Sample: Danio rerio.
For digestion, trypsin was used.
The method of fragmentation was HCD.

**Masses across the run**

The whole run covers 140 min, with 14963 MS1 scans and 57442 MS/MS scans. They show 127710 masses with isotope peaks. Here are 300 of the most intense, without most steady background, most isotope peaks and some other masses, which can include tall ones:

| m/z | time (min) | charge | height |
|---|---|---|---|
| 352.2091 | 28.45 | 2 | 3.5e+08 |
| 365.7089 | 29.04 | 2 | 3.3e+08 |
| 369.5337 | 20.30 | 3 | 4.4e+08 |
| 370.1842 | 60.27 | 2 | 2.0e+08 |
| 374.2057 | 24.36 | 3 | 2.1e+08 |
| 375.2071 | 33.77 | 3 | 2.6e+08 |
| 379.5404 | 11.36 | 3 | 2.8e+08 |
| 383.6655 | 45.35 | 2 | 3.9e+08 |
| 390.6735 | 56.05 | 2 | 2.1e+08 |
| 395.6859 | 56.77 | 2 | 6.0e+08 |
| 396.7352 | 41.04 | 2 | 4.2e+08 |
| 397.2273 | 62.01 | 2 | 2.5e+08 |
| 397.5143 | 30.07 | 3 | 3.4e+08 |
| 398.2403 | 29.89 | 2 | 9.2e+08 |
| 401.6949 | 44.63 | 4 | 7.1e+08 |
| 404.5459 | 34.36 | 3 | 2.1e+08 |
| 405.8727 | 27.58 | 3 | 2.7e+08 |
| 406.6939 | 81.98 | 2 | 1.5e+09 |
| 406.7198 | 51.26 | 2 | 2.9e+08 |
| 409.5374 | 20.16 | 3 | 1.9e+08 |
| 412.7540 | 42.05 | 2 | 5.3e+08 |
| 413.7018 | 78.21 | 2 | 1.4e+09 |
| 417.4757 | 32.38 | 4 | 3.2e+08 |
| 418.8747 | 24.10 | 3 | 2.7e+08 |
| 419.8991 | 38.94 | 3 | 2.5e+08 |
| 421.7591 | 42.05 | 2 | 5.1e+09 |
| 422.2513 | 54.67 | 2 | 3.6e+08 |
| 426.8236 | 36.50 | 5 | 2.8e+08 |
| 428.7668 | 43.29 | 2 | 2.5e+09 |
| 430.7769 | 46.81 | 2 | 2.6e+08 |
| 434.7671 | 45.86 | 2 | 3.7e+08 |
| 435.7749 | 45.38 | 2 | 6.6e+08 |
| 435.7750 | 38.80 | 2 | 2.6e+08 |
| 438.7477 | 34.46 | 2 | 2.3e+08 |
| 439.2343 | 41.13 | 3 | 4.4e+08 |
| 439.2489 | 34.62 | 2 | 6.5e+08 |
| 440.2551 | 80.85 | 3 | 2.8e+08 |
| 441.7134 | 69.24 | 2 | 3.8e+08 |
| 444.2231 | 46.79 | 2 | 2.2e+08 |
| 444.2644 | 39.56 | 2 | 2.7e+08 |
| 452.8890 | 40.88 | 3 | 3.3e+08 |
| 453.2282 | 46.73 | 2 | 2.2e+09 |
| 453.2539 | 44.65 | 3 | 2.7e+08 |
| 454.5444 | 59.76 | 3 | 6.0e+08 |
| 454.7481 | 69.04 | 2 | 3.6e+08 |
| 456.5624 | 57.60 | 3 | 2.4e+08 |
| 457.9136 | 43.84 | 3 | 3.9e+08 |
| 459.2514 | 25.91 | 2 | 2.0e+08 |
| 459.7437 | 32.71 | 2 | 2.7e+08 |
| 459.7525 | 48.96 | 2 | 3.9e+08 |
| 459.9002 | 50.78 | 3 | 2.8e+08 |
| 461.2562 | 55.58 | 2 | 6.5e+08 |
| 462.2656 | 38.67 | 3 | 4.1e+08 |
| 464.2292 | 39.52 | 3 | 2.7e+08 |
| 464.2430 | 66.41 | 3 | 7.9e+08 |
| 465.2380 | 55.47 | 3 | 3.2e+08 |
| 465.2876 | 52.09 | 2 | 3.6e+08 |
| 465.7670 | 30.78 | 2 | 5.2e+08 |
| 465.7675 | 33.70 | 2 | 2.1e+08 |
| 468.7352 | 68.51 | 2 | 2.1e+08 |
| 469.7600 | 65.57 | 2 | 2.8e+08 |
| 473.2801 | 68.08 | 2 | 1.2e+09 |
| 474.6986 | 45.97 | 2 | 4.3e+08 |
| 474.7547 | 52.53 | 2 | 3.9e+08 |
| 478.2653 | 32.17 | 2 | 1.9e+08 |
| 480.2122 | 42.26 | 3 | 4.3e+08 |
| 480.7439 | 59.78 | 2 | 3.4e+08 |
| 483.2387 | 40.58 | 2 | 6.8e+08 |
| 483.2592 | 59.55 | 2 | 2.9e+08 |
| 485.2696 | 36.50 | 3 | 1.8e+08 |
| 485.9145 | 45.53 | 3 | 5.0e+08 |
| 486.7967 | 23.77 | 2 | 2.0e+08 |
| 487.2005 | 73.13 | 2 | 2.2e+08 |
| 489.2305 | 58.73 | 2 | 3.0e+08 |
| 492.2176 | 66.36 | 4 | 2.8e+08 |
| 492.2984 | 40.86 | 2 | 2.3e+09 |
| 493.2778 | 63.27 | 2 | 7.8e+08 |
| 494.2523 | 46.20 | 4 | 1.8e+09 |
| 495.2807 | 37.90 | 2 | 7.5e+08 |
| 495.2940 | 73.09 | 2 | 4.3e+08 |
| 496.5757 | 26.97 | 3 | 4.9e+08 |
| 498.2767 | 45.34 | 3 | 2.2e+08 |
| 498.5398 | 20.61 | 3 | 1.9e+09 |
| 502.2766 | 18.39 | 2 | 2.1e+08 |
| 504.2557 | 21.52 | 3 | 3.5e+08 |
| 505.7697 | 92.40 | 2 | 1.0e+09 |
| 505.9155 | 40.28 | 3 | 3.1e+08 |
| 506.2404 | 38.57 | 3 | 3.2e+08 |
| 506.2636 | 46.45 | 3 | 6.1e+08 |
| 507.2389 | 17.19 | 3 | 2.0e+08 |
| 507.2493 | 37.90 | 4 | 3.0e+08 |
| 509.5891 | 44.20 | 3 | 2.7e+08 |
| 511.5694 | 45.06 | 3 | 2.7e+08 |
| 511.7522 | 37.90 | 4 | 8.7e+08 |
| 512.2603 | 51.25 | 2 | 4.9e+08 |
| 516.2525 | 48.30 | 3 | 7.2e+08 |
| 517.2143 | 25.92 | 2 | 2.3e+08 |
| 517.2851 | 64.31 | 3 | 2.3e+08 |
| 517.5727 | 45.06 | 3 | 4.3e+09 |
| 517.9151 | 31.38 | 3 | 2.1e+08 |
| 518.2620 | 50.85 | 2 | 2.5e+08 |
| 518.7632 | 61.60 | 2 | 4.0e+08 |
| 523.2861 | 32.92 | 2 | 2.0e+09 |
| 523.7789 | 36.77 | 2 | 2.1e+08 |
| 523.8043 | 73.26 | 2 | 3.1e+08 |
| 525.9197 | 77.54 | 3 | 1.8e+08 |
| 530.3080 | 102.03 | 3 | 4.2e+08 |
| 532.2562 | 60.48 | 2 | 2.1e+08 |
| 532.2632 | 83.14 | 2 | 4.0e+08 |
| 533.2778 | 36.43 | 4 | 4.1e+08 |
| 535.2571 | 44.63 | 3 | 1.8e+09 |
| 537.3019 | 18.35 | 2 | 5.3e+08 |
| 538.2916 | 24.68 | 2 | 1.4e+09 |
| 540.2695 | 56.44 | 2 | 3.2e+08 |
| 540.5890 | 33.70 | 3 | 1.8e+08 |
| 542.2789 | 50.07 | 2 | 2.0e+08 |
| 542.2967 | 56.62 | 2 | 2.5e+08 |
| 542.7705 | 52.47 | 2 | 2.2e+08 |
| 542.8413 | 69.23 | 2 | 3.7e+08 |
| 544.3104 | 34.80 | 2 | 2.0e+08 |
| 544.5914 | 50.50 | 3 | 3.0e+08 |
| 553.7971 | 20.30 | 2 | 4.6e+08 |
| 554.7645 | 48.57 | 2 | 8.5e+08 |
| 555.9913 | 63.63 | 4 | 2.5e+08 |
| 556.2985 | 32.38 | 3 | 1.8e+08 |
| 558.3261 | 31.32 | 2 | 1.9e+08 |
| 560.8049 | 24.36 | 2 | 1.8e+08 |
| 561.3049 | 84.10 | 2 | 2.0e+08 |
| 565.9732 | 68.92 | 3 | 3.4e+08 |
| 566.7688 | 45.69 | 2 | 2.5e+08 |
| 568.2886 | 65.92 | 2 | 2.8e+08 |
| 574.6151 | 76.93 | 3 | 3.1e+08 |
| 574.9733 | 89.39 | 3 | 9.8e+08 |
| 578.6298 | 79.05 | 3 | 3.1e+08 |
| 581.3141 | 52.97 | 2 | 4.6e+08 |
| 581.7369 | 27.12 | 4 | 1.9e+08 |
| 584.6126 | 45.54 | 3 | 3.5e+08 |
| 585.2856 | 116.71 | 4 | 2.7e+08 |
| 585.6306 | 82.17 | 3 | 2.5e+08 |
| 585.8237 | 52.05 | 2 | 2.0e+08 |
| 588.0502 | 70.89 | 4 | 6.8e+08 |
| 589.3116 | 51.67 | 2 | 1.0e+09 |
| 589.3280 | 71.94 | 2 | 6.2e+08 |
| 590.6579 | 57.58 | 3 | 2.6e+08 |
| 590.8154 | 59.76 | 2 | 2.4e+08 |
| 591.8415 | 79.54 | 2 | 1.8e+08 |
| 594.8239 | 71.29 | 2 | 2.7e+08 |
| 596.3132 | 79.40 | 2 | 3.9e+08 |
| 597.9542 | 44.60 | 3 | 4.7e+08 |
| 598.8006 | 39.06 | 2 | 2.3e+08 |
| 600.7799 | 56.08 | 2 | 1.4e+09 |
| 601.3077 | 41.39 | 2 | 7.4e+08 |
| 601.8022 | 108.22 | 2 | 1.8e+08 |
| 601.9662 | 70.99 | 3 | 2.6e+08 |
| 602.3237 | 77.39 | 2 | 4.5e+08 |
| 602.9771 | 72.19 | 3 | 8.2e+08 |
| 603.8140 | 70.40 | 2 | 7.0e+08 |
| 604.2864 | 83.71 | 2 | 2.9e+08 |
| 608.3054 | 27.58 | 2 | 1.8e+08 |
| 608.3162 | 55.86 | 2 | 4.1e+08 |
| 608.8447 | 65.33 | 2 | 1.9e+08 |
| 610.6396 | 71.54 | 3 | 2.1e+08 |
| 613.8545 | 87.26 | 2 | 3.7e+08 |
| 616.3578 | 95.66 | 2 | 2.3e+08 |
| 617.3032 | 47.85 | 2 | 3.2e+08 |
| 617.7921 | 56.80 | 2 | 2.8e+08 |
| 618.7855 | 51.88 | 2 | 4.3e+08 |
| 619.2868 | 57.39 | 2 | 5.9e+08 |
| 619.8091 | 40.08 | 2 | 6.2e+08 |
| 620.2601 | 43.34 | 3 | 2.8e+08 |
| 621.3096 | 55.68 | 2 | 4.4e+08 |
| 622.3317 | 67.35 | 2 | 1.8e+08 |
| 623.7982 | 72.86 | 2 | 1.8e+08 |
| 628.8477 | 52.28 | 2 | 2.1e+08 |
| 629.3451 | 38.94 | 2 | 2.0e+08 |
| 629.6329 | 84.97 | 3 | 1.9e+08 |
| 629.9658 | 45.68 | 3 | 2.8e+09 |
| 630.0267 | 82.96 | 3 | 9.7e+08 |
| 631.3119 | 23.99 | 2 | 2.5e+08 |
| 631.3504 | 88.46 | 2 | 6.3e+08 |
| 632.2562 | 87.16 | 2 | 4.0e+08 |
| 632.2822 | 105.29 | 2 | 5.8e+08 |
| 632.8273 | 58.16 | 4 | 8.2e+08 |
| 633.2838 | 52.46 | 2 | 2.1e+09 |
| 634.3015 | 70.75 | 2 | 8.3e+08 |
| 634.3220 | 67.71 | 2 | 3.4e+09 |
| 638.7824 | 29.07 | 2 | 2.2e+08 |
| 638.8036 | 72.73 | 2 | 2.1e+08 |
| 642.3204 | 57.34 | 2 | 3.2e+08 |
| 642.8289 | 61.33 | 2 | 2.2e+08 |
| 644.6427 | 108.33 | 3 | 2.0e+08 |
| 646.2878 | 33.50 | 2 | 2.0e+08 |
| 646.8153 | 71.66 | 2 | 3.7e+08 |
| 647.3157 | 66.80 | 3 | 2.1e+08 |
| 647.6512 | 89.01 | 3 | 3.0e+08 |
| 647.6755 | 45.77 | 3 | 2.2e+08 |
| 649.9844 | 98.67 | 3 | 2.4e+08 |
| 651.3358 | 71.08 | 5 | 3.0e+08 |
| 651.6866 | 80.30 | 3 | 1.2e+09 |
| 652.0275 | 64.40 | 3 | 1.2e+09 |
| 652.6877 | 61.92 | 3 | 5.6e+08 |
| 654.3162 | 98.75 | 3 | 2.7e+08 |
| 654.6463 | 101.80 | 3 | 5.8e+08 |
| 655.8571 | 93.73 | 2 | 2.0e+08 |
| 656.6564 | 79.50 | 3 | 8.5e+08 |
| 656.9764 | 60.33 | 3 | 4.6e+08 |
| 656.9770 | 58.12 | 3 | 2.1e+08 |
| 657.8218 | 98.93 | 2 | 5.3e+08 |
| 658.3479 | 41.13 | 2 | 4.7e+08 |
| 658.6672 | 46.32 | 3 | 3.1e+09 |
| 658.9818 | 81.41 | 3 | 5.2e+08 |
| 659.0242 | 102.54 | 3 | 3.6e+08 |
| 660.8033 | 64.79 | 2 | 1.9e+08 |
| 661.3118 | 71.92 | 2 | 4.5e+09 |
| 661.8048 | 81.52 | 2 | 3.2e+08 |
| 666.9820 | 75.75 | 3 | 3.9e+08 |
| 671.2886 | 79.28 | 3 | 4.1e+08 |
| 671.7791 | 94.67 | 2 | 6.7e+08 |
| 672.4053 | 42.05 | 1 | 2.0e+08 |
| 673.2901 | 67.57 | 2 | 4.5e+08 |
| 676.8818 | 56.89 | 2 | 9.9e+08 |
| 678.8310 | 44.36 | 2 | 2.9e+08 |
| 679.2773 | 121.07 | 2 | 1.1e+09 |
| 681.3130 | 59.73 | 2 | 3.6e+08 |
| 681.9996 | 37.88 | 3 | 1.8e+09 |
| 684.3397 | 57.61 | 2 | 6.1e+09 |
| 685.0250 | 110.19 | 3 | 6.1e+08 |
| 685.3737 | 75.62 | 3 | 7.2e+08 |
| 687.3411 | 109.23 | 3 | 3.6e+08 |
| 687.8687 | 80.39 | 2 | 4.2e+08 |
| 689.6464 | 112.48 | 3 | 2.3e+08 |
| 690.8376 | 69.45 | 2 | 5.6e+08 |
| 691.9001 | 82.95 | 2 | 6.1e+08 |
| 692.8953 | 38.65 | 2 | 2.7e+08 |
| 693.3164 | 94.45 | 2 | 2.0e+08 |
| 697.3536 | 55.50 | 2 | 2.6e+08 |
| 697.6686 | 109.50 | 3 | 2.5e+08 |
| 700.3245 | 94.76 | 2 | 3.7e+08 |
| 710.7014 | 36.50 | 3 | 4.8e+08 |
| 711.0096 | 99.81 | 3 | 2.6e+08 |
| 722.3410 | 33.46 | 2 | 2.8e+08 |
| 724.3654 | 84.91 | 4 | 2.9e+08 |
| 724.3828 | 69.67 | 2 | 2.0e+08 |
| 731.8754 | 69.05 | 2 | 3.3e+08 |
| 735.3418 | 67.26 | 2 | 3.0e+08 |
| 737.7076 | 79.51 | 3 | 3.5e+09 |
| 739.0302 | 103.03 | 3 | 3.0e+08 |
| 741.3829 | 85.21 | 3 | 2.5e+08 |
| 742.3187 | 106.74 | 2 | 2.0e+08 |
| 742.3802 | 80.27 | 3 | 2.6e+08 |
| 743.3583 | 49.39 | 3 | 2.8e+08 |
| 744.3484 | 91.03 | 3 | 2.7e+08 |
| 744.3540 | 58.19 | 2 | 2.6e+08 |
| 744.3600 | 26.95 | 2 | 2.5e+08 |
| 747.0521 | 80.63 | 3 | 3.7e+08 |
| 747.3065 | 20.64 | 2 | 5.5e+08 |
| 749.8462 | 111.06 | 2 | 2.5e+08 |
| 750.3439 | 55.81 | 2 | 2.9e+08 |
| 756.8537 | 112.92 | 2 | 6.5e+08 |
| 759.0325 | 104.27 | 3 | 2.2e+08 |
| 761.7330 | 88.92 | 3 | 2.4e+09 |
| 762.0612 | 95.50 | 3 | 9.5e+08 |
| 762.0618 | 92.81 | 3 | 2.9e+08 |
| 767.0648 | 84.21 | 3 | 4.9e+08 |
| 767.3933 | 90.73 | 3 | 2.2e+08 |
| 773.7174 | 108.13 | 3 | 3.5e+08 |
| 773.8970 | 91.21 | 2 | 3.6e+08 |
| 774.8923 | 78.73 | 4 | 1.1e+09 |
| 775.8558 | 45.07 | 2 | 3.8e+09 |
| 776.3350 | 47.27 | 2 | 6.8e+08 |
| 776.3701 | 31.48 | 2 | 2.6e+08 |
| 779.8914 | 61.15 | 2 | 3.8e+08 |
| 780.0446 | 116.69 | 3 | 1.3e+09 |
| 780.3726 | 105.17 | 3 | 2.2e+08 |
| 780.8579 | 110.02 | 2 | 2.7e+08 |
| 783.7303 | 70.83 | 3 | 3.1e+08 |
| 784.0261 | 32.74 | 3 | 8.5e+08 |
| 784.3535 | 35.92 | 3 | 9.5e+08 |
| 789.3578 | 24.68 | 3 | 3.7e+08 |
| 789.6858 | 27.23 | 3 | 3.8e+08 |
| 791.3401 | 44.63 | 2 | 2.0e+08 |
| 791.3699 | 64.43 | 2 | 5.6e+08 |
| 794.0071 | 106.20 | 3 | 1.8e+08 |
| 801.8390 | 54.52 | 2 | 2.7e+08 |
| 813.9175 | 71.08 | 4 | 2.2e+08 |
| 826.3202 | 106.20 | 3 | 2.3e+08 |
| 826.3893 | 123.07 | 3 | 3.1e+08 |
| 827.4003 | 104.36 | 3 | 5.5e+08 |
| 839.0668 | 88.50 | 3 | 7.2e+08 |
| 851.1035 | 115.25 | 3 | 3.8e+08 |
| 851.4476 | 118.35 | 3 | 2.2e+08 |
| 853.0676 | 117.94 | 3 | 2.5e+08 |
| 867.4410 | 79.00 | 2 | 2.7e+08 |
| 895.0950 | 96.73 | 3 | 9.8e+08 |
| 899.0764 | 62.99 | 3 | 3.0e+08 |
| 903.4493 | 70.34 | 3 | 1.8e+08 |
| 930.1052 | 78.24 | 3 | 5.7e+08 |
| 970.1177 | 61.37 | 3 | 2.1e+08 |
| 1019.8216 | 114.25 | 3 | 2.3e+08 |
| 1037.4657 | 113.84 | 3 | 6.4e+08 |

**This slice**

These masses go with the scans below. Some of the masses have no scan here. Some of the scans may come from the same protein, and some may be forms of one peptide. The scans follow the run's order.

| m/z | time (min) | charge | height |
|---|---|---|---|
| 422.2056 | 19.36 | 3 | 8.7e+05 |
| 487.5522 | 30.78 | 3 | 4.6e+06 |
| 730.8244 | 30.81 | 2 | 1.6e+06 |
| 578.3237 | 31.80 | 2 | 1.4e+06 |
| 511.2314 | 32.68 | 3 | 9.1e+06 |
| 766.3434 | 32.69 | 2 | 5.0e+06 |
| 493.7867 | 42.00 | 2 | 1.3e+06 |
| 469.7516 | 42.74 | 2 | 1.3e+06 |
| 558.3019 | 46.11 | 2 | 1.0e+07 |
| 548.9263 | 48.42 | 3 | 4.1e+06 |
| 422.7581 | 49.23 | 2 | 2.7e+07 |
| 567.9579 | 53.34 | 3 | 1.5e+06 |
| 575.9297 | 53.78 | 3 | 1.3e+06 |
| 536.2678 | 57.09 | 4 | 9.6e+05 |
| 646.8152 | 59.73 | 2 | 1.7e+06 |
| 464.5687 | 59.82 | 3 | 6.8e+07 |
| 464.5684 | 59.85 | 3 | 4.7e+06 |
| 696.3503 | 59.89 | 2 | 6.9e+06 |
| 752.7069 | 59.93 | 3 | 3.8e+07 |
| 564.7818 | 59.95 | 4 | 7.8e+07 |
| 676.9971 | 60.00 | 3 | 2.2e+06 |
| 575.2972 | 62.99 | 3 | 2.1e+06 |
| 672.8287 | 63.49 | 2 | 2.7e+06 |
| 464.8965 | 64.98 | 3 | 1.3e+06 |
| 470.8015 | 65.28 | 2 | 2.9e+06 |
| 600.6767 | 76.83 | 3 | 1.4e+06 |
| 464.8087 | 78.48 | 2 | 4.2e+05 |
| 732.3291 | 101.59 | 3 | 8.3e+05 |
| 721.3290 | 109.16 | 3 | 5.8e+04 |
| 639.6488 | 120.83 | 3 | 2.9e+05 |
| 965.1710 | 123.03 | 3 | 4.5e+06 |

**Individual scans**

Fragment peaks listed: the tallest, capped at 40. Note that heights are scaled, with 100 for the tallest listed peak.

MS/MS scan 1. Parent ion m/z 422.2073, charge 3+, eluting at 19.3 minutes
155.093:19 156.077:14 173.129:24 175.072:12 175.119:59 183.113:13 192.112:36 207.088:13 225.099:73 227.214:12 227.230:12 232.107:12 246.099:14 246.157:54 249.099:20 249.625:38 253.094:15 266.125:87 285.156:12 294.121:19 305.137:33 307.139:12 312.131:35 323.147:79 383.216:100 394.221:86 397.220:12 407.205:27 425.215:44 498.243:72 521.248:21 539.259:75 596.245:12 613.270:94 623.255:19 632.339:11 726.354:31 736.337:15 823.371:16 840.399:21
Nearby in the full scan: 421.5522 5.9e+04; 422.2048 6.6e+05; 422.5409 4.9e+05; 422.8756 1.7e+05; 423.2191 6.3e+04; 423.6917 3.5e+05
Peptide: HSSLNLDDHAR
Probability: 0.99
From: Small ribosomal subunit protein mS35 (mrps35, Q498P2)
Labelled peaks: 383.216 -> y3 | 613.270 -> y5 | 539.259 -> b5 | 225.099 -> b2 | 498.243 -> y4 | 175.119 -> y1 | 246.157 -> y2 | 425.215 -> b4 | 249.625 -> y4 2+ | 192.112 -> y3 2+ | 312.131 -> b3 | 726.354 -> y6 | 407.205 -> b4-H2O | 521.248 -> b5-H2O | 840.399 -> y7 | 294.121 -> b3-H2O | 823.371 -> y7-NH3 | 253.094 -> int DH | 207.088 -> b2-H2O | 175.072 -> int SS | 596.245 -> y5-NH3 | 307.139 -> y5 2+ | 397.220 -> a4

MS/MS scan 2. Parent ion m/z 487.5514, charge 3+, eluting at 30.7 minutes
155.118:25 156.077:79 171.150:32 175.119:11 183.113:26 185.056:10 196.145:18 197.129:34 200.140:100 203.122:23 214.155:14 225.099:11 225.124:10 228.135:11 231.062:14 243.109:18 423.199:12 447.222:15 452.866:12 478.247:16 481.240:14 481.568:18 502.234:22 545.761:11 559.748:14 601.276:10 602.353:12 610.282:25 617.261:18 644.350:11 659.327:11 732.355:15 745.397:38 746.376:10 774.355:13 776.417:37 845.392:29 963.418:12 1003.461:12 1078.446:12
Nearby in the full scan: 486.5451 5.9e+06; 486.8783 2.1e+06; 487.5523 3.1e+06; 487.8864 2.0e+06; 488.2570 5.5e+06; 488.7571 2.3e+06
Peptide: NIDDGTADRPYSH
Probability: 0.99
From: Large ribosomal subunit protein eL27 (rpl27, Q7ZV82)
Labelled peaks: 200.140 -> a2 | 156.077 -> y1 | 845.392 -> y7 | 502.234 -> y9 2+ | 617.261 -> y11 2+ | 243.109 -> y2 | 559.748 -> y10 2+ | 231.062 -> int DD | 774.355 -> y6 | 423.199 -> y7 2+ | 1003.461 -> y9 | 225.099 -> y2-H2O | 659.327 -> y5 | 228.135 -> b2

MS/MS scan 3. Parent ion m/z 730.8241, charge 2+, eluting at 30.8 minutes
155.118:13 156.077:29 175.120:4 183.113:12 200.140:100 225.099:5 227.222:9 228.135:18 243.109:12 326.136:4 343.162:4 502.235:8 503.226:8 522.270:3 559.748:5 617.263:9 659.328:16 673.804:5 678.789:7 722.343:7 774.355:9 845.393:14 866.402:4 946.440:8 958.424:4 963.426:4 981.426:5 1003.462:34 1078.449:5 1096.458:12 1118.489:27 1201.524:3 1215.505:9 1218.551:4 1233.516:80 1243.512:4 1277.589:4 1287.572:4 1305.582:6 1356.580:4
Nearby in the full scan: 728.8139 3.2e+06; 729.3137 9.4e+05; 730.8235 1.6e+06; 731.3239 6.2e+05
Same neutral mass as scan 2, in a different charge state and at about the same time. Shared peaks include that scan's y2, y5, y6, y7, y9, y9 2+, y10 2+ and y11 2+.
Peptide: NIDDGTADRPYSH
Probability: 0.99
From: Large ribosomal subunit protein eL27 (rpl27, Q7ZV82)
Labelled peaks: 200.140 -> a2 | 1233.516 -> y11 | 1003.462 -> y9 | 156.077 -> y1 | 1118.489 -> y10 | 228.135 -> b2 | 659.328 -> y5 | 845.393 -> y7 | 243.109 -> y2 | 774.355 -> y6 | 617.263 -> y11 2+ | 1215.505 -> y11-H2O | 946.440 -> y8 | 503.226 -> y4 | 502.235 -> y9 2+ | 1305.582 -> b12 | 673.804 -> y12 2+ | 559.748 -> y10 2+ | 225.099 -> y2-H2O | 958.424 -> b9 | 343.162 -> b3 | 326.136 -> b3-NH3 | 1218.551 -> b11 | 1287.572 -> b12-H2O | 1201.524 -> b11-NH3

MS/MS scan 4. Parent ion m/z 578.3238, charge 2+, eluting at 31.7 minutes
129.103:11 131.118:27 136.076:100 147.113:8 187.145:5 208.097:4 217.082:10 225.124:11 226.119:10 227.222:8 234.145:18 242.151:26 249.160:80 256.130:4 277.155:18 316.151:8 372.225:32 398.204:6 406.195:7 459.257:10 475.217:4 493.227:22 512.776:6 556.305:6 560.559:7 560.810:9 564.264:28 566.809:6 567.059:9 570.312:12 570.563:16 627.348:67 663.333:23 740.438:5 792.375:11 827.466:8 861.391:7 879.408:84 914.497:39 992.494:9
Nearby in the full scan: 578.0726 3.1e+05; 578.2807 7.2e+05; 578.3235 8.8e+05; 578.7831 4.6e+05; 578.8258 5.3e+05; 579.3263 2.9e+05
Peptide: LQSSIPASPQK
Probability: 0.99
From: Dynamin-1-like protein (dnm1l, Q7SXN5)
Labelled peaks: 627.348 -> y6 | 914.497 -> y9 | 372.225 -> y3 | 242.151 -> b2 | 129.103 -> y1-H2O | 225.124 -> b2-NH3 | 459.257 -> y4 | 827.466 -> y8 | 147.113 -> y1 | 398.204 -> b4-H2O | 512.776 -> y10-H2O 2+ | 740.438 -> y7 | 256.130 -> int PAS
Probable co-eluting peptide: YLSEVASGDSK (2+), giving 234.145 -> y2 | 277.155 -> b2 | 406.195 -> y4 | 493.227 -> y5 | 564.264 -> y6 | 663.333 -> b6 | 792.375 -> y8 | 879.408 -> y9 | 992.494 -> y10

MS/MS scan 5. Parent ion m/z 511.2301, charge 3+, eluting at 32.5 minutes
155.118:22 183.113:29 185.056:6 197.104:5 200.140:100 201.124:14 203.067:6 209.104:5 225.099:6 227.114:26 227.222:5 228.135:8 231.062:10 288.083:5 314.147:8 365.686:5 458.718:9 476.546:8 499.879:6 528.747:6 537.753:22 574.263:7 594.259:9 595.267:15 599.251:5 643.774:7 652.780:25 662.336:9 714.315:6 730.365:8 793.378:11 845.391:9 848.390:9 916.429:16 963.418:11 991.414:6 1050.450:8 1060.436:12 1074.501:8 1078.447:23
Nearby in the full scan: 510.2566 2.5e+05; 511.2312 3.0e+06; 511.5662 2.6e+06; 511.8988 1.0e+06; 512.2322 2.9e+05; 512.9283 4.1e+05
Compared with scan 3, this peptide measures about 71.03 Da heavier. The peaks in common include scan 3's b2. Moved by the same mass: scan 3's y1 to 227.114 (y2 here), y2 to 314.147 (y3 here), y4 to 574.263 (y5 here), y5 to 730.365 (y6 here), y6 to 845.391 (y7 here).
Peptide: NIDDGTADRPYSHA
Probability: 0.99
From: Large ribosomal subunit protein eL27 (rpl27, Q7ZV82)
Labelled peaks: 200.140 -> a2 | 227.114 -> y2 | 652.780 -> y12 2+ | 537.753 -> y10 2+ | 916.429 -> y8 | 595.267 -> y11 2+ | 231.062 -> int DD | 845.391 -> y7 | 458.718 -> y8 2+ | 314.147 -> y3 | 228.135 -> b2 | 1074.501 -> y10 | 730.365 -> y6 | 574.263 -> y5 | 643.774 -> y12-H2O 2+ | 528.747 -> y10-H2O 2+ | 203.067 -> int DD-CO | 225.099 -> int SH | 365.686 -> y6 2+ | 288.083 -> int DDG | 209.104 -> y2-H2O | 197.104 -> int SH-CO

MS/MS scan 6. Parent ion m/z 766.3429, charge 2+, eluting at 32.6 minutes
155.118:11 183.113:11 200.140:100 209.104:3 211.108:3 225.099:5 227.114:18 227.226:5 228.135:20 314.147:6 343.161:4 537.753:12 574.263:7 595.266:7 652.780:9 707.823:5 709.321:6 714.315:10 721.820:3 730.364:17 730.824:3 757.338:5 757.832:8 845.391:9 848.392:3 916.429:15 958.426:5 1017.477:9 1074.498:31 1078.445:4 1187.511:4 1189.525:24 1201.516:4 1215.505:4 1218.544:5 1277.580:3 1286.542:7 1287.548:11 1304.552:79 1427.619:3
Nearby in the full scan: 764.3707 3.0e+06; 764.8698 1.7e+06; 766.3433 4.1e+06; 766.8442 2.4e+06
The same neutral mass as scan 5, at another charge and at about the same time. The peaks in common include that scan's y5, y6, y7, y8, y10, y10 2+, y11 2+ and y12 2+.
Peptide: NIDDGTADRPYSHA
Probability: 0.99
From: Large ribosomal subunit protein eL27 (rpl27, Q7ZV82)
Labelled peaks: 200.140 -> a2 | 1304.552 -> y12 | 1074.498 -> y10 | 1189.525 -> y11 | 228.135 -> b2 | 227.114 -> y2 | 730.364 -> y6 | 916.429 -> y8 | 537.753 -> y10 2+ | 845.391 -> y7 | 1017.477 -> y9 | 652.780 -> y12 2+ | 757.832 -> precursor-NH3 2+ | 595.266 -> y11 2+ | 574.263 -> y5 | 1286.542 -> y12-H2O | 314.147 -> y3 | 709.321 -> y13 2+ | 225.099 -> int SH | 757.338 -> precursor-H2O 2+ | 1218.544 -> b11 | 958.426 -> b9 | 1201.516 -> b11-NH3 | 343.161 -> b3 | 721.820 -> b13 2+ | 209.104 -> y2-H2O | 211.108 -> b2-NH3

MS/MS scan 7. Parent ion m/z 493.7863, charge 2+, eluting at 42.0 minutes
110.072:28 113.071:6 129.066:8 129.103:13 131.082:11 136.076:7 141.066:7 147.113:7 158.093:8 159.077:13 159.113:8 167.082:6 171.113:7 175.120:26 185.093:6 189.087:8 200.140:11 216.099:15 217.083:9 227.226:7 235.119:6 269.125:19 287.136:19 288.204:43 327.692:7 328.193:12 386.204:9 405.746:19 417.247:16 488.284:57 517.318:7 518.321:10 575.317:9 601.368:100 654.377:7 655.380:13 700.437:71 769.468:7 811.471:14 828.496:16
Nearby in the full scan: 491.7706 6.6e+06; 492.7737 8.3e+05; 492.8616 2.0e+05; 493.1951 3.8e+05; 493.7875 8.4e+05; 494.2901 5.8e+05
Peptide: ASQVIAEIR
Probability: 0.99
From: Dynamin-1-like protein (dnm1l, Q7SXN5)
Labelled peaks: 601.368 -> y5 | 700.437 -> y6 | 488.284 -> y4 | 288.204 -> y2 | 175.120 -> y1 | 405.746 -> y7-H2O 2+ | 269.125 -> b3-H2O | 287.136 -> b3 | 828.496 -> y7 | 417.247 -> y3 | 216.099 -> int SQ | 811.471 -> y7-NH3 | 159.077 -> b2 | 131.082 -> a2 | 386.204 -> b4 | 158.093 -> y1-NH3 | 141.066 -> b2-H2O

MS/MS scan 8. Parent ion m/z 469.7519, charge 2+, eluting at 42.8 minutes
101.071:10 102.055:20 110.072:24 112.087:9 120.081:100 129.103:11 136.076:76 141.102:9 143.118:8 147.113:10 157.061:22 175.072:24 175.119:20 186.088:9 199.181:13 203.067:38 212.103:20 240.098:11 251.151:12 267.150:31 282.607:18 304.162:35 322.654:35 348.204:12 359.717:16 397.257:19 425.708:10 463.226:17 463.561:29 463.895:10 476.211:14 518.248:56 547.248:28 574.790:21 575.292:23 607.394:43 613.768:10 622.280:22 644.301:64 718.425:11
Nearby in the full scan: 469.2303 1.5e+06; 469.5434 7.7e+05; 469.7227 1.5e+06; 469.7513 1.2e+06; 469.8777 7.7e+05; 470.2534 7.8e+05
Peptide: SDEPIHLK
Probability: 0.95
From: Dynamin-1-like protein (dnm1l, Q7SXN5)
Labelled peaks: 607.394 -> y5 | 203.067 -> b2 | 110.072 -> immonium H | 175.072 -> a2 | 102.055 -> immonium E | 397.257 -> y3 | 359.717 -> y6-H2O 2+ | 718.425 -> y6-H2O | 129.103 -> y1-H2O | 147.113 -> y1

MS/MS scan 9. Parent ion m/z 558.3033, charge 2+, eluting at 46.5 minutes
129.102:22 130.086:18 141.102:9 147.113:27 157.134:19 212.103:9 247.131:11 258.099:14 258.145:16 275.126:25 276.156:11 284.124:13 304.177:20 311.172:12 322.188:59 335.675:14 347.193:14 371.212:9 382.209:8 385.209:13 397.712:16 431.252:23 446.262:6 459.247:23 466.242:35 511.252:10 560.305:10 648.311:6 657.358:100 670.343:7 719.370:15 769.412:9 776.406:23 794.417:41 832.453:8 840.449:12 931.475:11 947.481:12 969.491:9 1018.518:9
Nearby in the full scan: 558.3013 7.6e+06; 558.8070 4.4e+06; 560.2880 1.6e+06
Peptide: no reliable match

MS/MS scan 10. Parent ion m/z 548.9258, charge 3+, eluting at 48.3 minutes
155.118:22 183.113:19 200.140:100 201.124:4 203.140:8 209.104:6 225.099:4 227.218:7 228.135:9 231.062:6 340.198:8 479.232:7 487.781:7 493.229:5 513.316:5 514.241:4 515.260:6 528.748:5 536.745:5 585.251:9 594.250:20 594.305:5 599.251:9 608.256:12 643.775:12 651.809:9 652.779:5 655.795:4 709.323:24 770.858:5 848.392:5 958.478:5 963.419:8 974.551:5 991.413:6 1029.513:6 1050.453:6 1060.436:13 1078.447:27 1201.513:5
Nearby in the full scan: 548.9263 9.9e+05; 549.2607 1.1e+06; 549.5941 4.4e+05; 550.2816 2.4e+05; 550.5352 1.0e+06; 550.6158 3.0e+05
Compared with scan 6, the neutral mass is about 113.08 Da heavier. The peaks in common include that scan's b2. Moved by the same mass, divided by the ion's charge: scan 6's y2 to 340.198 (y3 here), y7 to 958.478 (y8 here), y8 to 1029.513 (y9 here), y11 2+ to 651.809 (y12 2+ here), y12 2+ to 709.323 (y13 2+ here).
Peptide: NIDDGTADRPYSHAL
Probability: 0.99
From: Large ribosomal subunit protein eL27 (rpl27, Q7ZV82)
Labelled peaks: 200.140 -> a2 | 709.323 -> y13 2+ | 228.135 -> b2 | 651.809 -> y12 2+ | 203.140 -> y2 | 340.198 -> y3 | 1029.513 -> y9 | 515.260 -> y9 2+ | 209.104 -> int HA | 231.062 -> int DD | 1201.513 -> b11-NH3 | 958.478 -> y8 | 225.099 -> int SH

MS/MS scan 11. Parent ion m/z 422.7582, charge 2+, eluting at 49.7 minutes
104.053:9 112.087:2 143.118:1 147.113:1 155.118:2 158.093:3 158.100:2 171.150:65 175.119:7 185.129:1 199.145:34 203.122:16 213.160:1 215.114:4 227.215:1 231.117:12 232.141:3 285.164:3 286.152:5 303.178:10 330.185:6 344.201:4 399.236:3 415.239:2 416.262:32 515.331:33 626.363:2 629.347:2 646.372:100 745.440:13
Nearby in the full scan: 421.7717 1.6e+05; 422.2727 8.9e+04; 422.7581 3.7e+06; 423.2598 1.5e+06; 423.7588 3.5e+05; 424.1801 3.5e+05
Peptide: VVMVLAGR
Probability: 0.99
From: Large ribosomal subunit protein eL27 (rpl27, Q7ZV82)
Labelled peaks: 646.372 -> y6 | 171.150 -> a2 | 199.145 -> b2 | 515.331 -> y5 | 416.262 -> y4 | 203.122 -> int VM-CO | 745.440 -> y7 | 231.117 -> int VM | 303.178 -> y3 | 104.053 -> immonium M | 175.119 -> y1 | 330.185 -> b3 | 286.152 -> y3-NH3 | 215.114 -> y2-NH3 | 344.201 -> int MVL | 232.141 -> y2 | 158.093 -> y1-NH3 | 399.236 -> y4-NH3 | 629.347 -> y6-NH3 | 415.239 -> int MVLA | 112.087 -> immonium R-NH3 | 213.160 -> int VL | 185.129 -> int LA

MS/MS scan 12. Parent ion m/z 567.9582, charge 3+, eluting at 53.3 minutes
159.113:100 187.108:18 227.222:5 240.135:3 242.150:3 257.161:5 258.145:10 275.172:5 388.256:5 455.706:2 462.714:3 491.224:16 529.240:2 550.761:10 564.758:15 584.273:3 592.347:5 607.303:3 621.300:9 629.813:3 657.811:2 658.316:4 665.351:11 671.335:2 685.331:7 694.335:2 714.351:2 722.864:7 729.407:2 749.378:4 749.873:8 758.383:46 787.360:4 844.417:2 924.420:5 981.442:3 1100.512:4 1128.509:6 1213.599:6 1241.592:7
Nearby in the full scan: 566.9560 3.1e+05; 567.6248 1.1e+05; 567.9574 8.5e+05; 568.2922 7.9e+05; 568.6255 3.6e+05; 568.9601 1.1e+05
Peptide: SVADSIRDEHGFLQK
Probability: 0.99
From: Dynamin-1-like protein (dnm1l, Q7SXN5)
Labelled peaks: 159.113 -> a2 | 758.383 -> y13 2+ | 187.108 -> b2 | 665.351 -> y11 2+ | 258.145 -> b3 | 749.873 -> y13-NH3 2+ | 722.864 -> y12 2+ | 275.172 -> y2 | 592.347 -> y5 | 257.161 -> y2-H2O | 388.256 -> y3 | 749.378 -> y13-H2O 2+ | 584.273 -> b11 2+ | 240.135 -> b3-H2O | 242.150 -> int LQ | 714.351 -> b13 2+ | 844.417 -> b8 | 657.811 -> b12 2+ | 729.407 -> y6

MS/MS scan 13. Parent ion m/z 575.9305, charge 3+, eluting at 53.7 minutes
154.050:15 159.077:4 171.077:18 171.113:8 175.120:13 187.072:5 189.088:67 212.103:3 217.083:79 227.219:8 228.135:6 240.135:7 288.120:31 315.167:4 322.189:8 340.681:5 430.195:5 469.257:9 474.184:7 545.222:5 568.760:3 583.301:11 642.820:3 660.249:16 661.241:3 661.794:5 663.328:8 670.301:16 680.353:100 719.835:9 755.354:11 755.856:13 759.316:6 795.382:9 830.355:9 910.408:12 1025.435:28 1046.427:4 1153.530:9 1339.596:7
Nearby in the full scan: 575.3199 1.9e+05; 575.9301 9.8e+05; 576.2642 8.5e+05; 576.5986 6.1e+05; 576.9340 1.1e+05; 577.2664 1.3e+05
Peptide: SEAVGEKDDDPNFFR
Probability: 0.99
From: Glutamate dehydrogenase 1, mitochondrial (glud1a, Q6NZ29)
Labelled peaks: 680.353 -> y5 | 217.083 -> b2 | 189.088 -> a2 | 288.120 -> b3 | 1025.435 -> y8 | 670.301 -> y11 2+ | 175.120 -> y1 | 755.856 -> y13 2+ M+1 | 910.408 -> y7 | 755.354 -> y13 2+ | 583.301 -> y4 | 1153.530 -> y9 | 795.382 -> y6 | 719.835 -> y12 2+ | 469.257 -> y3 | 171.113 -> int AV | 322.189 -> y2 | 663.328 -> y5-NH3 | 474.184 -> int KDDD | 1339.596 -> y11 | 228.135 -> int AVG | 340.681 -> y5 2+ | 187.072 -> int GE | 661.794 -> y11-NH3 2+ | 430.195 -> int GEKD | 159.077 -> int GE-CO | 1046.427 -> b10 | 315.167 -> int GEK | 568.760 -> y9-NH3 2+ | 212.103 -> int PN

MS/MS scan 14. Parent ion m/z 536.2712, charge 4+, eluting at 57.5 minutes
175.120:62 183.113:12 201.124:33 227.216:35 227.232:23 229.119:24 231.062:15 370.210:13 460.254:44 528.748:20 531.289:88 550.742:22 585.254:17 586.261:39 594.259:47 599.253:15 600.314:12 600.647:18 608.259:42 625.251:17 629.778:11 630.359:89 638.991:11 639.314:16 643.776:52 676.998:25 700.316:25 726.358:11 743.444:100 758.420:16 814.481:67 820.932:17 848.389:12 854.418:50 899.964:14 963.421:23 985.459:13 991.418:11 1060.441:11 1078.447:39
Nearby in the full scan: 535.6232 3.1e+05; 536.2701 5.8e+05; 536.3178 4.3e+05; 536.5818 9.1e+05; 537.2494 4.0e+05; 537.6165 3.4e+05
Peptide: IDDGTADRPYSHALVAGIDR
Probability: 0.99
From: Large ribosomal subunit protein eL27 (rpl27, Q7ZV82)
Labelled peaks: 743.444 -> y7 | 630.359 -> y6 | 531.289 -> y5 | 814.481 -> y8 | 175.120 -> y1 | 460.254 -> y4 | 201.124 -> a2 | 676.998 -> y19 3+ | 700.316 -> b13 2+ | 229.119 -> b2 | 600.647 -> y17 3+ M+1 | 820.932 -> y15 2+ | 231.062 -> int DD | 899.964 -> y17 2+ | 600.314 -> y17 3+

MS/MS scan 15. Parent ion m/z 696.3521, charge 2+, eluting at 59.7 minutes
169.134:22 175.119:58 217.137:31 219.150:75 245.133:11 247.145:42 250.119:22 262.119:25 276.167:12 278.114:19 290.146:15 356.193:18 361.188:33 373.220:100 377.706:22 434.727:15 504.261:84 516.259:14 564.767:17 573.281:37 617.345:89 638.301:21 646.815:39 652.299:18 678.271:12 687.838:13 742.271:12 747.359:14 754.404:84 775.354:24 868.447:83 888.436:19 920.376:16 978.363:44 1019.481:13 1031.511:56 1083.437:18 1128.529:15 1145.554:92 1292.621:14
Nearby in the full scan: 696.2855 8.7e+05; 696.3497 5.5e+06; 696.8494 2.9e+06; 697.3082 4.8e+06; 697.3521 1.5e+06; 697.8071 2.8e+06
Peptide: VFNYNHLMPTR
Probability: 0.99
From: Large ribosomal subunit protein eL27 (rpl27, Q7ZV82)
Labelled peaks: 373.220 -> y3 | 1145.554 -> y9 | 617.345 -> y5 | 754.404 -> y6 | 504.261 -> y4 | 868.447 -> y7 | 219.150 -> a2 | 175.119 -> y1 | 1031.511 -> y8 | 247.145 -> b2 | 646.815 -> y10 2+ | 573.281 -> y9 2+ | 361.188 -> b3 | 217.137 -> int LM-CO | 262.119 -> int FN | 775.354 -> b6 | 250.119 -> int NY-CO | 377.706 -> y6 2+ | 278.114 -> int NY | 888.436 -> b7 | 356.193 -> y3-NH3 | 564.767 -> y9-NH3 2+ | 1128.529 -> y9-NH3 | 434.727 -> y7 2+ | 516.259 -> y8 2+ | 1292.621 -> y10 | 747.359 -> a6 | 1019.481 -> b8 | 687.838 -> precursor-NH3 2+ | 276.167 -> y2 | 245.133 -> int LM

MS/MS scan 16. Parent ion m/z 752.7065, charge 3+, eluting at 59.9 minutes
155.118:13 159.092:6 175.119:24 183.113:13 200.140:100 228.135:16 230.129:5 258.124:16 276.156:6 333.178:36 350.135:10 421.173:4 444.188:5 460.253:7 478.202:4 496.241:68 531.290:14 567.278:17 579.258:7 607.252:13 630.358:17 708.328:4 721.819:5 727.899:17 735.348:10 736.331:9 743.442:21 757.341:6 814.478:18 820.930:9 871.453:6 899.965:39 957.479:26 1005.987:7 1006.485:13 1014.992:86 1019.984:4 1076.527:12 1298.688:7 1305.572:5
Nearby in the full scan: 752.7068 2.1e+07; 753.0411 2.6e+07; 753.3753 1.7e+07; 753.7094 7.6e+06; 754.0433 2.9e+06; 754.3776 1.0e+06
Compared with scan 14, the neutral mass is about 114.04 Da heavier. Recurring here: that scan's y1, y4, y5, y6, y7, y8, y15 2+ and y17 2+. Moved by the same mass, divided by the ion's charge: that scan's b13 2+ to 757.341 (b14 2+ here).
Peptide: NIDDGTADRPYSHALVAGIDR
Probability: 0.99
From: Large ribosomal subunit protein eL27 (rpl27, Q7ZV82)
Labelled peaks: 200.140 -> a2 | 1014.992 -> y19 2+ | 899.965 -> y17 2+ | 957.479 -> y18 2+ | 175.119 -> y1 | 743.442 -> y7 | 814.478 -> y8 | 630.358 -> y6 | 727.899 -> y13 2+ | 228.135 -> b2 | 531.290 -> y5 | 1006.485 -> y19-NH3 2+ | 820.930 -> y15 2+ | 460.253 -> y4 | 1298.688 -> y12 | 1005.987 -> y19-H2O 2+ | 871.453 -> y16 2+ | 757.341 -> b14 2+ | 1305.572 -> b12 | 721.819 -> b13 2+

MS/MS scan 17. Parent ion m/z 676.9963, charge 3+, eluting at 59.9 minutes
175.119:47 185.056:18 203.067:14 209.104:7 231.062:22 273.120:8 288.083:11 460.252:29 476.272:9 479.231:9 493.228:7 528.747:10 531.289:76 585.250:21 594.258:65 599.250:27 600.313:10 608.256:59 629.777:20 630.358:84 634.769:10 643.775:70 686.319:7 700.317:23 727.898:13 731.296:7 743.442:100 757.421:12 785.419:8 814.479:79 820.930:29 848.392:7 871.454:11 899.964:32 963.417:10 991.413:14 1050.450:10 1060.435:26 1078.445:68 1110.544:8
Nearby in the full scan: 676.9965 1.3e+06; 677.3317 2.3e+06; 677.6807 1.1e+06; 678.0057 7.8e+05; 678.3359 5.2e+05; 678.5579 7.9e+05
Against scan 14, this peptide measures about 113.09 Da lighter. Shared peaks include scan 14's y4, y5, y6, y7, y8, y15 2+, y17 2+ and y17 3+. Shifted by that mass, divided by the ion's charge: scan 14's b13 2+ to 643.775 (b12 2+ here).
Peptide: DDGTADRPYSHALVAGIDR
Probability: 0.99
From: Large ribosomal subunit protein eL27 (rpl27, Q7ZV82)
Labelled peaks: 743.442 -> y7 | 630.358 -> y6 | 814.479 -> y8 | 531.289 -> y5 | 643.775 -> b12 2+ | 1078.445 -> b10 | 608.256 -> b11 2+ | 175.119 -> y1 | 899.964 -> y17 2+ | 820.930 -> y15 2+ | 460.252 -> y4 | 599.250 -> b11-H2O 2+ | 1060.435 -> b10-H2O | 700.317 -> b13 2+ | 231.062 -> b2 | 203.067 -> a2 | 991.413 -> b9 | 727.898 -> y13 2+ | 871.454 -> y16 2+ | 288.083 -> b3 | 1050.450 -> a10 | 634.769 -> b12-H2O 2+ | 600.313 -> y17 3+ | 963.417 -> a9 | 476.272 -> y9 2+ | 273.120 -> y2-NH3 | 785.419 -> y14 2+ | 731.296 -> b7 | 209.104 -> int HA

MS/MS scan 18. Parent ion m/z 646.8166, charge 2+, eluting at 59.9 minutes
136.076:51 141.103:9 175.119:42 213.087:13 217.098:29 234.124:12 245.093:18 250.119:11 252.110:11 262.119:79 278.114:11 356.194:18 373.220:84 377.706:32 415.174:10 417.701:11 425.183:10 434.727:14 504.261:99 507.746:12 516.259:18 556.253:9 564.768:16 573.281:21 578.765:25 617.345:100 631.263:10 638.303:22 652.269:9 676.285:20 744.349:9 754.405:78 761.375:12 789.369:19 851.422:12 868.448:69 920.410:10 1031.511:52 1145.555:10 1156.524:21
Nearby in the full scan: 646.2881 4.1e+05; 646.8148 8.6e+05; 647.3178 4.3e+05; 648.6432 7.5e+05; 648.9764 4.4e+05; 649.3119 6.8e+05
Compared with scan 15, this peptide measures about 99.07 Da lighter. Shared peaks include that scan's y6, y6 2+, y7, y7 2+, y8, y8 2+, y9 and y9 2+. Moved by the same mass: scan 15's b3 to 262.119 (b2 here), b6 to 676.285 (b5 here), b7 to 789.369 (b6 here), b8 to 920.410 (b7 here).
Peptide: FNYNHLMPTR
Probability: 0.99
From: Large ribosomal subunit protein eL27 (rpl27, Q7ZV82)
Labelled peaks: 617.345 -> y5 | 504.261 -> y4 | 373.220 -> y3 | 262.119 -> b2 | 754.405 -> y6 | 868.448 -> y7 | 1031.511 -> y8 | 136.076 -> immonium Y | 175.119 -> y1 | 377.706 -> y6 2+ | 638.303 -> precursor-NH3 2+ | 573.281 -> y9 2+ | 676.285 -> b5 | 789.369 -> b6 | 356.194 -> y3-NH3 | 516.259 -> y8 2+ | 245.093 -> b2-NH3 | 564.768 -> y9-NH3 2+ | 434.727 -> y7 2+ | 507.746 -> y8-NH3 2+ | 234.124 -> a2 | 851.422 -> y7-NH3 | 761.375 -> a6 | 250.119 -> int NY-CO | 252.110 -> int NH | 278.114 -> int NY | 1145.555 -> y9 | 415.174 -> int YNH | 920.410 -> b7 | 425.183 -> b3

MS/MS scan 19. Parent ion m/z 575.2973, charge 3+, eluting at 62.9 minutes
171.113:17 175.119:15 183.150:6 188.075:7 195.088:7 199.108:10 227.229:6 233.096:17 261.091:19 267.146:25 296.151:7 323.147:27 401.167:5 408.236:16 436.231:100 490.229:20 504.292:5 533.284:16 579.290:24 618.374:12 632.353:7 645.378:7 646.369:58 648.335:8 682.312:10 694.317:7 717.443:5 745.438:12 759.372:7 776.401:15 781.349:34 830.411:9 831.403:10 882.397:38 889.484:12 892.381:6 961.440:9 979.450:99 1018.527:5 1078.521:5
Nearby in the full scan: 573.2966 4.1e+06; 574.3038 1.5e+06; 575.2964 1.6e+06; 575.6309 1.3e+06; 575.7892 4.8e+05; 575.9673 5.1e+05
Peptide: HGGAIPIVPTSDFQER
Probability: 0.99
From: Glutamate dehydrogenase 1, mitochondrial (glud1a, Q6NZ29)
Labelled peaks: 436.231 -> b5 | 979.450 -> y8 | 646.369 -> b7 | 882.397 -> y7 | 781.349 -> y6 | 323.147 -> b4 | 267.146 -> b6 2+ | 579.290 -> y4 | 490.229 -> y8 2+ | 171.113 -> int PT-CO | 533.284 -> b6 | 408.236 -> a5 | 175.119 -> y1 | 618.374 -> a7 | 745.438 -> b8 | 199.108 -> int PT | 961.440 -> y8-H2O | 195.088 -> b2 | 694.317 -> y5 | 1078.521 -> y9 | 717.443 -> a8 | 401.167 -> int PTSD

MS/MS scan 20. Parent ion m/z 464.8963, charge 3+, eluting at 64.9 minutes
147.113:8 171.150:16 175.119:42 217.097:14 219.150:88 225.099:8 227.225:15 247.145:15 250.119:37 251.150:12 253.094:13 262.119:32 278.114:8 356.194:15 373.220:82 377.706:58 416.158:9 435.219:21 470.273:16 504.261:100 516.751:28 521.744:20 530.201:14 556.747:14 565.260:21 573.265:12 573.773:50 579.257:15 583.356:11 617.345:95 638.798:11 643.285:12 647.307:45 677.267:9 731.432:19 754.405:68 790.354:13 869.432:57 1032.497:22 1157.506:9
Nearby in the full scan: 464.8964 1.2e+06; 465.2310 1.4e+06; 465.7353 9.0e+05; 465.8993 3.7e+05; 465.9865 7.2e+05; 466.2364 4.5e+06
Against scan 15, the neutral mass is about 0.98 Da heavier. Shared peaks include that scan's b2, y1, y3, y4, y5, y6 and y6 2+. Shifted by that mass, divided by the ion's charge: scan 15's y7 to 869.432, y7 2+ to 435.219, y8 to 1032.497, y8 2+ to 516.751, y9 2+ to 573.773.
Peptide: VFNYN[Deamidated]HLMPTR
Probability: 0.99
From: Large ribosomal subunit protein eL27 (rpl27, Q7ZV82)
Labelled peaks: 504.261 -> y4 | 617.345 -> y5 | 219.150 -> a2 | 373.220 -> y3 | 754.405 -> y6 | 377.706 -> y6 2+ | 869.432 -> y7 | 573.773 -> y9 2+ | 647.307 -> y10 2+ | 175.119 -> y1 | 250.119 -> int NY-CO | 262.119 -> int FN | 516.751 -> y8 2+ | 1032.497 -> y8 | 565.260 -> y9-NH3 2+ | 435.219 -> y7 2+ | 356.194 -> y3-NH3 | 247.145 -> b2 | 530.201 -> int NYN[Deamidated]H | 253.094 -> int N[Deamidated]H | 251.150 -> int HL | 638.798 -> y10-NH3 2+ | 416.158 -> int YN[Deamidated]H | 225.099 -> int N[Deamidated]H-CO | 278.114 -> int NY

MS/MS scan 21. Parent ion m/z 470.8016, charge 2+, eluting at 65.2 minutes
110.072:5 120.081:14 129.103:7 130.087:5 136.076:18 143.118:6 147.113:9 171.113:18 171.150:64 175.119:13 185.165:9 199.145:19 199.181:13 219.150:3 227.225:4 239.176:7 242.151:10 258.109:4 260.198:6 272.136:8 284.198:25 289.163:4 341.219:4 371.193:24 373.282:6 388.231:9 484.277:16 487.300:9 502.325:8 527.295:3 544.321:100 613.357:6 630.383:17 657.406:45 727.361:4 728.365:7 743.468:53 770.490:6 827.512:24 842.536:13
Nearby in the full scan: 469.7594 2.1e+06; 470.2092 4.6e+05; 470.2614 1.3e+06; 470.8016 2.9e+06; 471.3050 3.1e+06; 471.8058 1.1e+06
Peptide: LGLIGVVNR
Probability: 0.85
Other contenders: LGIIGVVNR (0.10)
Mass alone cannot separate the I and L versions.
From: Dynamin-1-like protein (dnm1l, Q7SXN5)
Labelled peaks, assuming the first: 544.321 -> y5 | 171.150 -> int VV-CO | 657.406 -> y6 | 284.198 -> b3 | 827.512 -> y8 | 199.145 -> int VV | 171.113 -> b2 | 175.119 -> y1 | 487.300 -> y4 | 388.231 -> y3 | 272.136 -> y2-NH3 | 770.490 -> y7 | 143.118 -> a2 | 341.219 -> int GLIG | 289.163 -> y2 | 527.295 -> y5-NH3

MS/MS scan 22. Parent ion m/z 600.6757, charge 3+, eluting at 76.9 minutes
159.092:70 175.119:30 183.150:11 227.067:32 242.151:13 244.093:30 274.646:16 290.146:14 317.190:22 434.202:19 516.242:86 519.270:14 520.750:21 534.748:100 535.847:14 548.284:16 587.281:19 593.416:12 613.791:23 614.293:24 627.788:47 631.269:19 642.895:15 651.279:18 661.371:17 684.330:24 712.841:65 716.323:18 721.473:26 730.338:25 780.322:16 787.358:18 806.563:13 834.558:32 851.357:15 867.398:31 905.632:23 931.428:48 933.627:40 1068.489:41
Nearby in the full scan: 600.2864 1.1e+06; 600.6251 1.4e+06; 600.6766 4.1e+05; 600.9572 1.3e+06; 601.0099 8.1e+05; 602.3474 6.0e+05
Peptide: RPLILQLVHVDPEDR
Probability: 0.99
From: Dynamin-1-like protein (dnm1l, Q7SXN5)
Labelled peaks: 516.242 -> y4 | 933.627 -> b8 | 834.558 -> b7 | 867.398 -> y7 | 175.119 -> y1 | 721.473 -> b6 | 730.338 -> y6 | 905.632 -> a8 | 631.269 -> y5 | 434.202 -> y7 2+ | 642.895 -> b11 2+ | 535.847 -> b9 2+ | 290.146 -> y2 | 806.563 -> a7 | 593.416 -> b5

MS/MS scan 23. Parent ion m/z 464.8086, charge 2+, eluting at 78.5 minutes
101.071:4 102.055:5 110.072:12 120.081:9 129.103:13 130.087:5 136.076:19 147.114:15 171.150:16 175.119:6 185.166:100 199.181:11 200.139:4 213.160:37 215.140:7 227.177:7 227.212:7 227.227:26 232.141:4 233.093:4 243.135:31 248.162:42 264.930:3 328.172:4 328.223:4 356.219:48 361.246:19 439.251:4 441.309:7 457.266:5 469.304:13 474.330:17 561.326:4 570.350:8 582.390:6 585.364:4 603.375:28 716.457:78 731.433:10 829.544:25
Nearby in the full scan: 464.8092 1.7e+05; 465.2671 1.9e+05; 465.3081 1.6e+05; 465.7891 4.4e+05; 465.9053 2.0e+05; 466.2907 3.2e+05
Peptide: VLLELITK
Probability: 0.99
From: Dysferlin isoform X1 (dysf, A0A8M9QH25)
Labelled peaks: 185.166 -> a2 | 716.457 -> y6 | 356.219 -> int LLE | 248.162 -> y2 | 213.160 -> b2 | 243.135 -> int LE | 603.375 -> y5 | 829.544 -> y7 | 361.246 -> y3 | 474.330 -> y4 | 147.114 -> y1 | 129.103 -> y1-H2O | 469.304 -> int LLEL | 199.181 -> int LL-CO | 227.177 -> int LL | 215.140 -> int IT | 457.266 -> int ELIT | 130.087 -> y1-NH3 | 102.055 -> immonium E | 585.364 -> y5-H2O | 328.223 -> int LIT

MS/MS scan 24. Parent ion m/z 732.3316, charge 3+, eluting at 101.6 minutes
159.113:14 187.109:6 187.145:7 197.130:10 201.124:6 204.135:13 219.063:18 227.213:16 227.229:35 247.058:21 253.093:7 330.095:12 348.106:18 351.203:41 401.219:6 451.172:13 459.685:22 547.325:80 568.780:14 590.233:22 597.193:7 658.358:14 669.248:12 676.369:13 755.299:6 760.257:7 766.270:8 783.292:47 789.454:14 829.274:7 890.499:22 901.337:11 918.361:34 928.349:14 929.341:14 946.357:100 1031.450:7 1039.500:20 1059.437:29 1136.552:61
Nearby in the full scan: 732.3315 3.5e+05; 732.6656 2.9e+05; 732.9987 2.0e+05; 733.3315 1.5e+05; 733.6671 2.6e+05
Peptide: SVDDHDNYIPC[+45.9877]TLEPVFGK
Probability: 0.90
From: Dysferlin isoform X1 (dysf, A0A8M9QH25)
Labelled peaks: 946.357 -> b8 | 547.325 -> y5 | 1136.552 -> y10 | 783.292 -> b7 | 351.203 -> y3 | 918.361 -> a8 | 1059.437 -> b9 | 890.499 -> y8 | 590.233 -> int PC[+45.9877]TLE | 247.058 -> int PC[+45.9877] | 1039.500 -> y9 | 348.106 -> int PC[+45.9877]T | 219.063 -> int PC[+45.9877]-CO | 658.358 -> y6-H2O | 159.113 -> a2 | 928.349 -> b8-H2O | 789.454 -> y7 | 568.780 -> y10 2+ | 204.135 -> y2 | 676.369 -> y6 | 330.095 -> int PC[+45.9877]T-H2O | 669.248 -> b6 | 197.130 -> int PV | 766.270 -> b7-NH3 | 253.093 -> int DH | 1031.450 -> a9 | 187.109 -> b2 | 755.299 -> a7 | 401.219 -> int PVFG

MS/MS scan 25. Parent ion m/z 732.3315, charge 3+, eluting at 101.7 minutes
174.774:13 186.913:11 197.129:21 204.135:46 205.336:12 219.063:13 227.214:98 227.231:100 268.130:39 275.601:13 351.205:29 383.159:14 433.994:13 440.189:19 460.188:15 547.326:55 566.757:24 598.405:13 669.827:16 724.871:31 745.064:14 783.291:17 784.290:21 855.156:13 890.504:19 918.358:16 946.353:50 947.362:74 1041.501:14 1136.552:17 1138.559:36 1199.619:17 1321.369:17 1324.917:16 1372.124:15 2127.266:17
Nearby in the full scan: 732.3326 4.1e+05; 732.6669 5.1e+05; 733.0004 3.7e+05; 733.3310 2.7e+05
The same precursor as scan 24 and at about the same time. Recurring here: that scan's b7, b8, y2, y3, y5, y8 and y10.
Peptide: SVDDHDNYIPC[+45.9877]TLEPVFGK
Probability: 0.90
From: Dysferlin isoform X1 (dysf, A0A8M9QH25)
Labelled peaks: 547.326 -> y5 | 946.353 -> b8 | 204.135 -> y2 | 351.205 -> y3 | 890.504 -> y8 | 783.291 -> b7 | 1136.552 -> y10 | 918.358 -> a8

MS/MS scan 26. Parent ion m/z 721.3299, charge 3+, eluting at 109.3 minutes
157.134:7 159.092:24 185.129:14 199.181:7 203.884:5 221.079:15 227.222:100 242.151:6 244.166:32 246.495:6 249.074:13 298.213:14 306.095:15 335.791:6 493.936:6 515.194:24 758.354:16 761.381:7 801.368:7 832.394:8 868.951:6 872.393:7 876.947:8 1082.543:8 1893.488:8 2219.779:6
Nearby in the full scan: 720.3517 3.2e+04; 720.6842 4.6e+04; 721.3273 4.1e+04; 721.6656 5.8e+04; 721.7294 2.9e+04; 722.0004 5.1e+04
Peptide: C[+45.9877]VGIAEIDGSIWNPNGMDPK
Probability: 0.90
From: a variant or close relative of Glutamate dehydrogenase 1, mitochondrial (glud1a, Q6NZ29)
Labelled peaks: 244.166 -> y2 | 159.092 -> immonium W | 515.194 -> int PNGMD | 758.354 -> y7 | 221.079 -> a2 | 306.095 -> b3 | 249.074 -> b2 | 872.393 -> y8 | 242.151 -> int GIA

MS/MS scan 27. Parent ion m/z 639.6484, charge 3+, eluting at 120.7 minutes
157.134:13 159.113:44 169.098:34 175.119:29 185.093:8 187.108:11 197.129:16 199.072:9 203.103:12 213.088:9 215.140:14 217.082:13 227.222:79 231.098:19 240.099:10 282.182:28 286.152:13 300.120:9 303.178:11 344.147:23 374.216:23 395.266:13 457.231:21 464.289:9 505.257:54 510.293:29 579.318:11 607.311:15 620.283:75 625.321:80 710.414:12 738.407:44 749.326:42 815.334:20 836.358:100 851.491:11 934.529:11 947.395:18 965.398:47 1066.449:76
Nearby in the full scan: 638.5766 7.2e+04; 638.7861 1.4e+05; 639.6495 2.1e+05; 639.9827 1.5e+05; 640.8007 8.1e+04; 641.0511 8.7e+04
Peptide: PALLDDLLTESEDMAQR
Probability: 0.99
From: Dynamin-1-like protein (dnm1l, Q7SXN5)
Labelled peaks: 836.358 -> y7 | 625.321 -> b6 | 1066.449 -> y9 | 620.283 -> y5 | 505.257 -> y4 | 965.398 -> y8 | 738.407 -> b7 | 749.326 -> y6 | 169.098 -> b2 | 510.293 -> b5 | 175.119 -> y1 | 282.182 -> b3 | 344.147 -> int LDD | 374.216 -> y3 | 457.231 -> int LLDD | 231.098 -> int TE | 947.395 -> y8-H2O | 197.129 -> int LT-H2O | 607.311 -> b6-H2O | 215.140 -> int LT | 395.266 -> b4 | 286.152 -> y2-NH3 | 217.082 -> int ES | 710.414 -> a7 | 203.103 -> int TE-CO | 934.529 -> b9-H2O | 851.491 -> b8 | 303.178 -> y2 | 199.072 -> int ES-H2O | 213.088 -> int TE-H2O

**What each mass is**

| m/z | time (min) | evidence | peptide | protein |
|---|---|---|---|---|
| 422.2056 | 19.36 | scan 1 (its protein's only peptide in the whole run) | HSSLNLDDHAR | mrps35 (rests on one peptide) |
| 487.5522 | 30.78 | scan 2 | NIDDGTADRPYSH | rpl27 |
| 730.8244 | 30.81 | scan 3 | NIDDGTADRPYSH | rpl27 |
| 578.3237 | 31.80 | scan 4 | LQSSIPASPQK | dnm1l |
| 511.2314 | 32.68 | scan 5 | NIDDGTADRPYSHA | rpl27 |
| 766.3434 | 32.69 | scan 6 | NIDDGTADRPYSHA | rpl27 |
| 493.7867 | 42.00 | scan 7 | ASQVIAEIR | dnm1l |
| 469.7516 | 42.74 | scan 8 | SDEPIHLK | dnm1l |
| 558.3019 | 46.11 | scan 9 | unknown | - |
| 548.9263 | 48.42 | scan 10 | NIDDGTADRPYSHAL | rpl27 |
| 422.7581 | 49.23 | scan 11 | VVMVLAGR | rpl27 |
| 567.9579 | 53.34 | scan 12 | SVADSIRDEHGFLQK | dnm1l |
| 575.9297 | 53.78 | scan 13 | SEAVGEKDDDPNFFR | glud1a |
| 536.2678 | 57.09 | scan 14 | IDDGTADRPYSHALVAGIDR | rpl27 |
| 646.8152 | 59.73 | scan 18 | FNYNHLMPTR | rpl27 |
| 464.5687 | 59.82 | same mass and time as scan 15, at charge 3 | VFNYNHLMPTR | rpl27 |
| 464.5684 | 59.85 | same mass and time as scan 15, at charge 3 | VFNYNHLMPTR | rpl27 |
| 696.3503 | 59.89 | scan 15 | VFNYNHLMPTR | rpl27 |
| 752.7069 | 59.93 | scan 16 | NIDDGTADRPYSHALVAGIDR | rpl27 |
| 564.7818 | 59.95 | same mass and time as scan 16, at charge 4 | NIDDGTADRPYSHALVAGIDR | rpl27 |
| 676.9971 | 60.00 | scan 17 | DDGTADRPYSHALVAGIDR | rpl27 |
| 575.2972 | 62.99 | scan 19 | HGGAIPIVPTSDFQER | glud1a |
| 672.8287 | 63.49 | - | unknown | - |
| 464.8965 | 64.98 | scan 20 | VFNYN[Deamidated]HLMPTR | rpl27 |
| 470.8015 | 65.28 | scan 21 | LGLIGVVNR | dnm1l |
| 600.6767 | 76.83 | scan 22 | RPLILQLVHVDPEDR | dnm1l |
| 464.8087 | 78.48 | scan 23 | VLLELITK | dysf |
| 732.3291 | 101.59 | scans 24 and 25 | SVDDHDNYIPC[+45.9877]TLEPVFGK | dysf |
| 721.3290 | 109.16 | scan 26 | C[+45.9877]VGIAEIDGSIWNPNGMDPK | a variant or close relative of glud1a |
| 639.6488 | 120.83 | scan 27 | PALLDDLLTESEDMAQR | dnm1l |
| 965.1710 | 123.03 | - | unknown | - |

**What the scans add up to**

- Scans 2, 3, 5, 6, 10, 11, 14, 15, 16, 17, 18 and 20: 9 peptides of Large ribosomal subunit protein eL27 (rpl27, Q7ZV82). These scans cover residues 10-17, 28-48 and 74-84 of its 136 residues.
- Scans 4, 7, 8, 12, 21, 22 and 27: 7 peptides of Dynamin-1-like protein (dnm1l, Q7SXN5). These scans cover residues 61-75, 125-132, 238-246, 256-270, 564-574, 648-664 and 678-686 of its 691 residues.
- Scans 13, 19 and 26: 3 peptides of Glutamate dehydrogenase 1, mitochondrial (glud1a, Q6NZ29) or of its close relatives.
- Scans 23, 24 and 25: 2 peptides of Dysferlin isoform X1 (dysf, A0A8M9QH25). These scans cover residues 559-566 and 1644-1662 of its 2118 residues.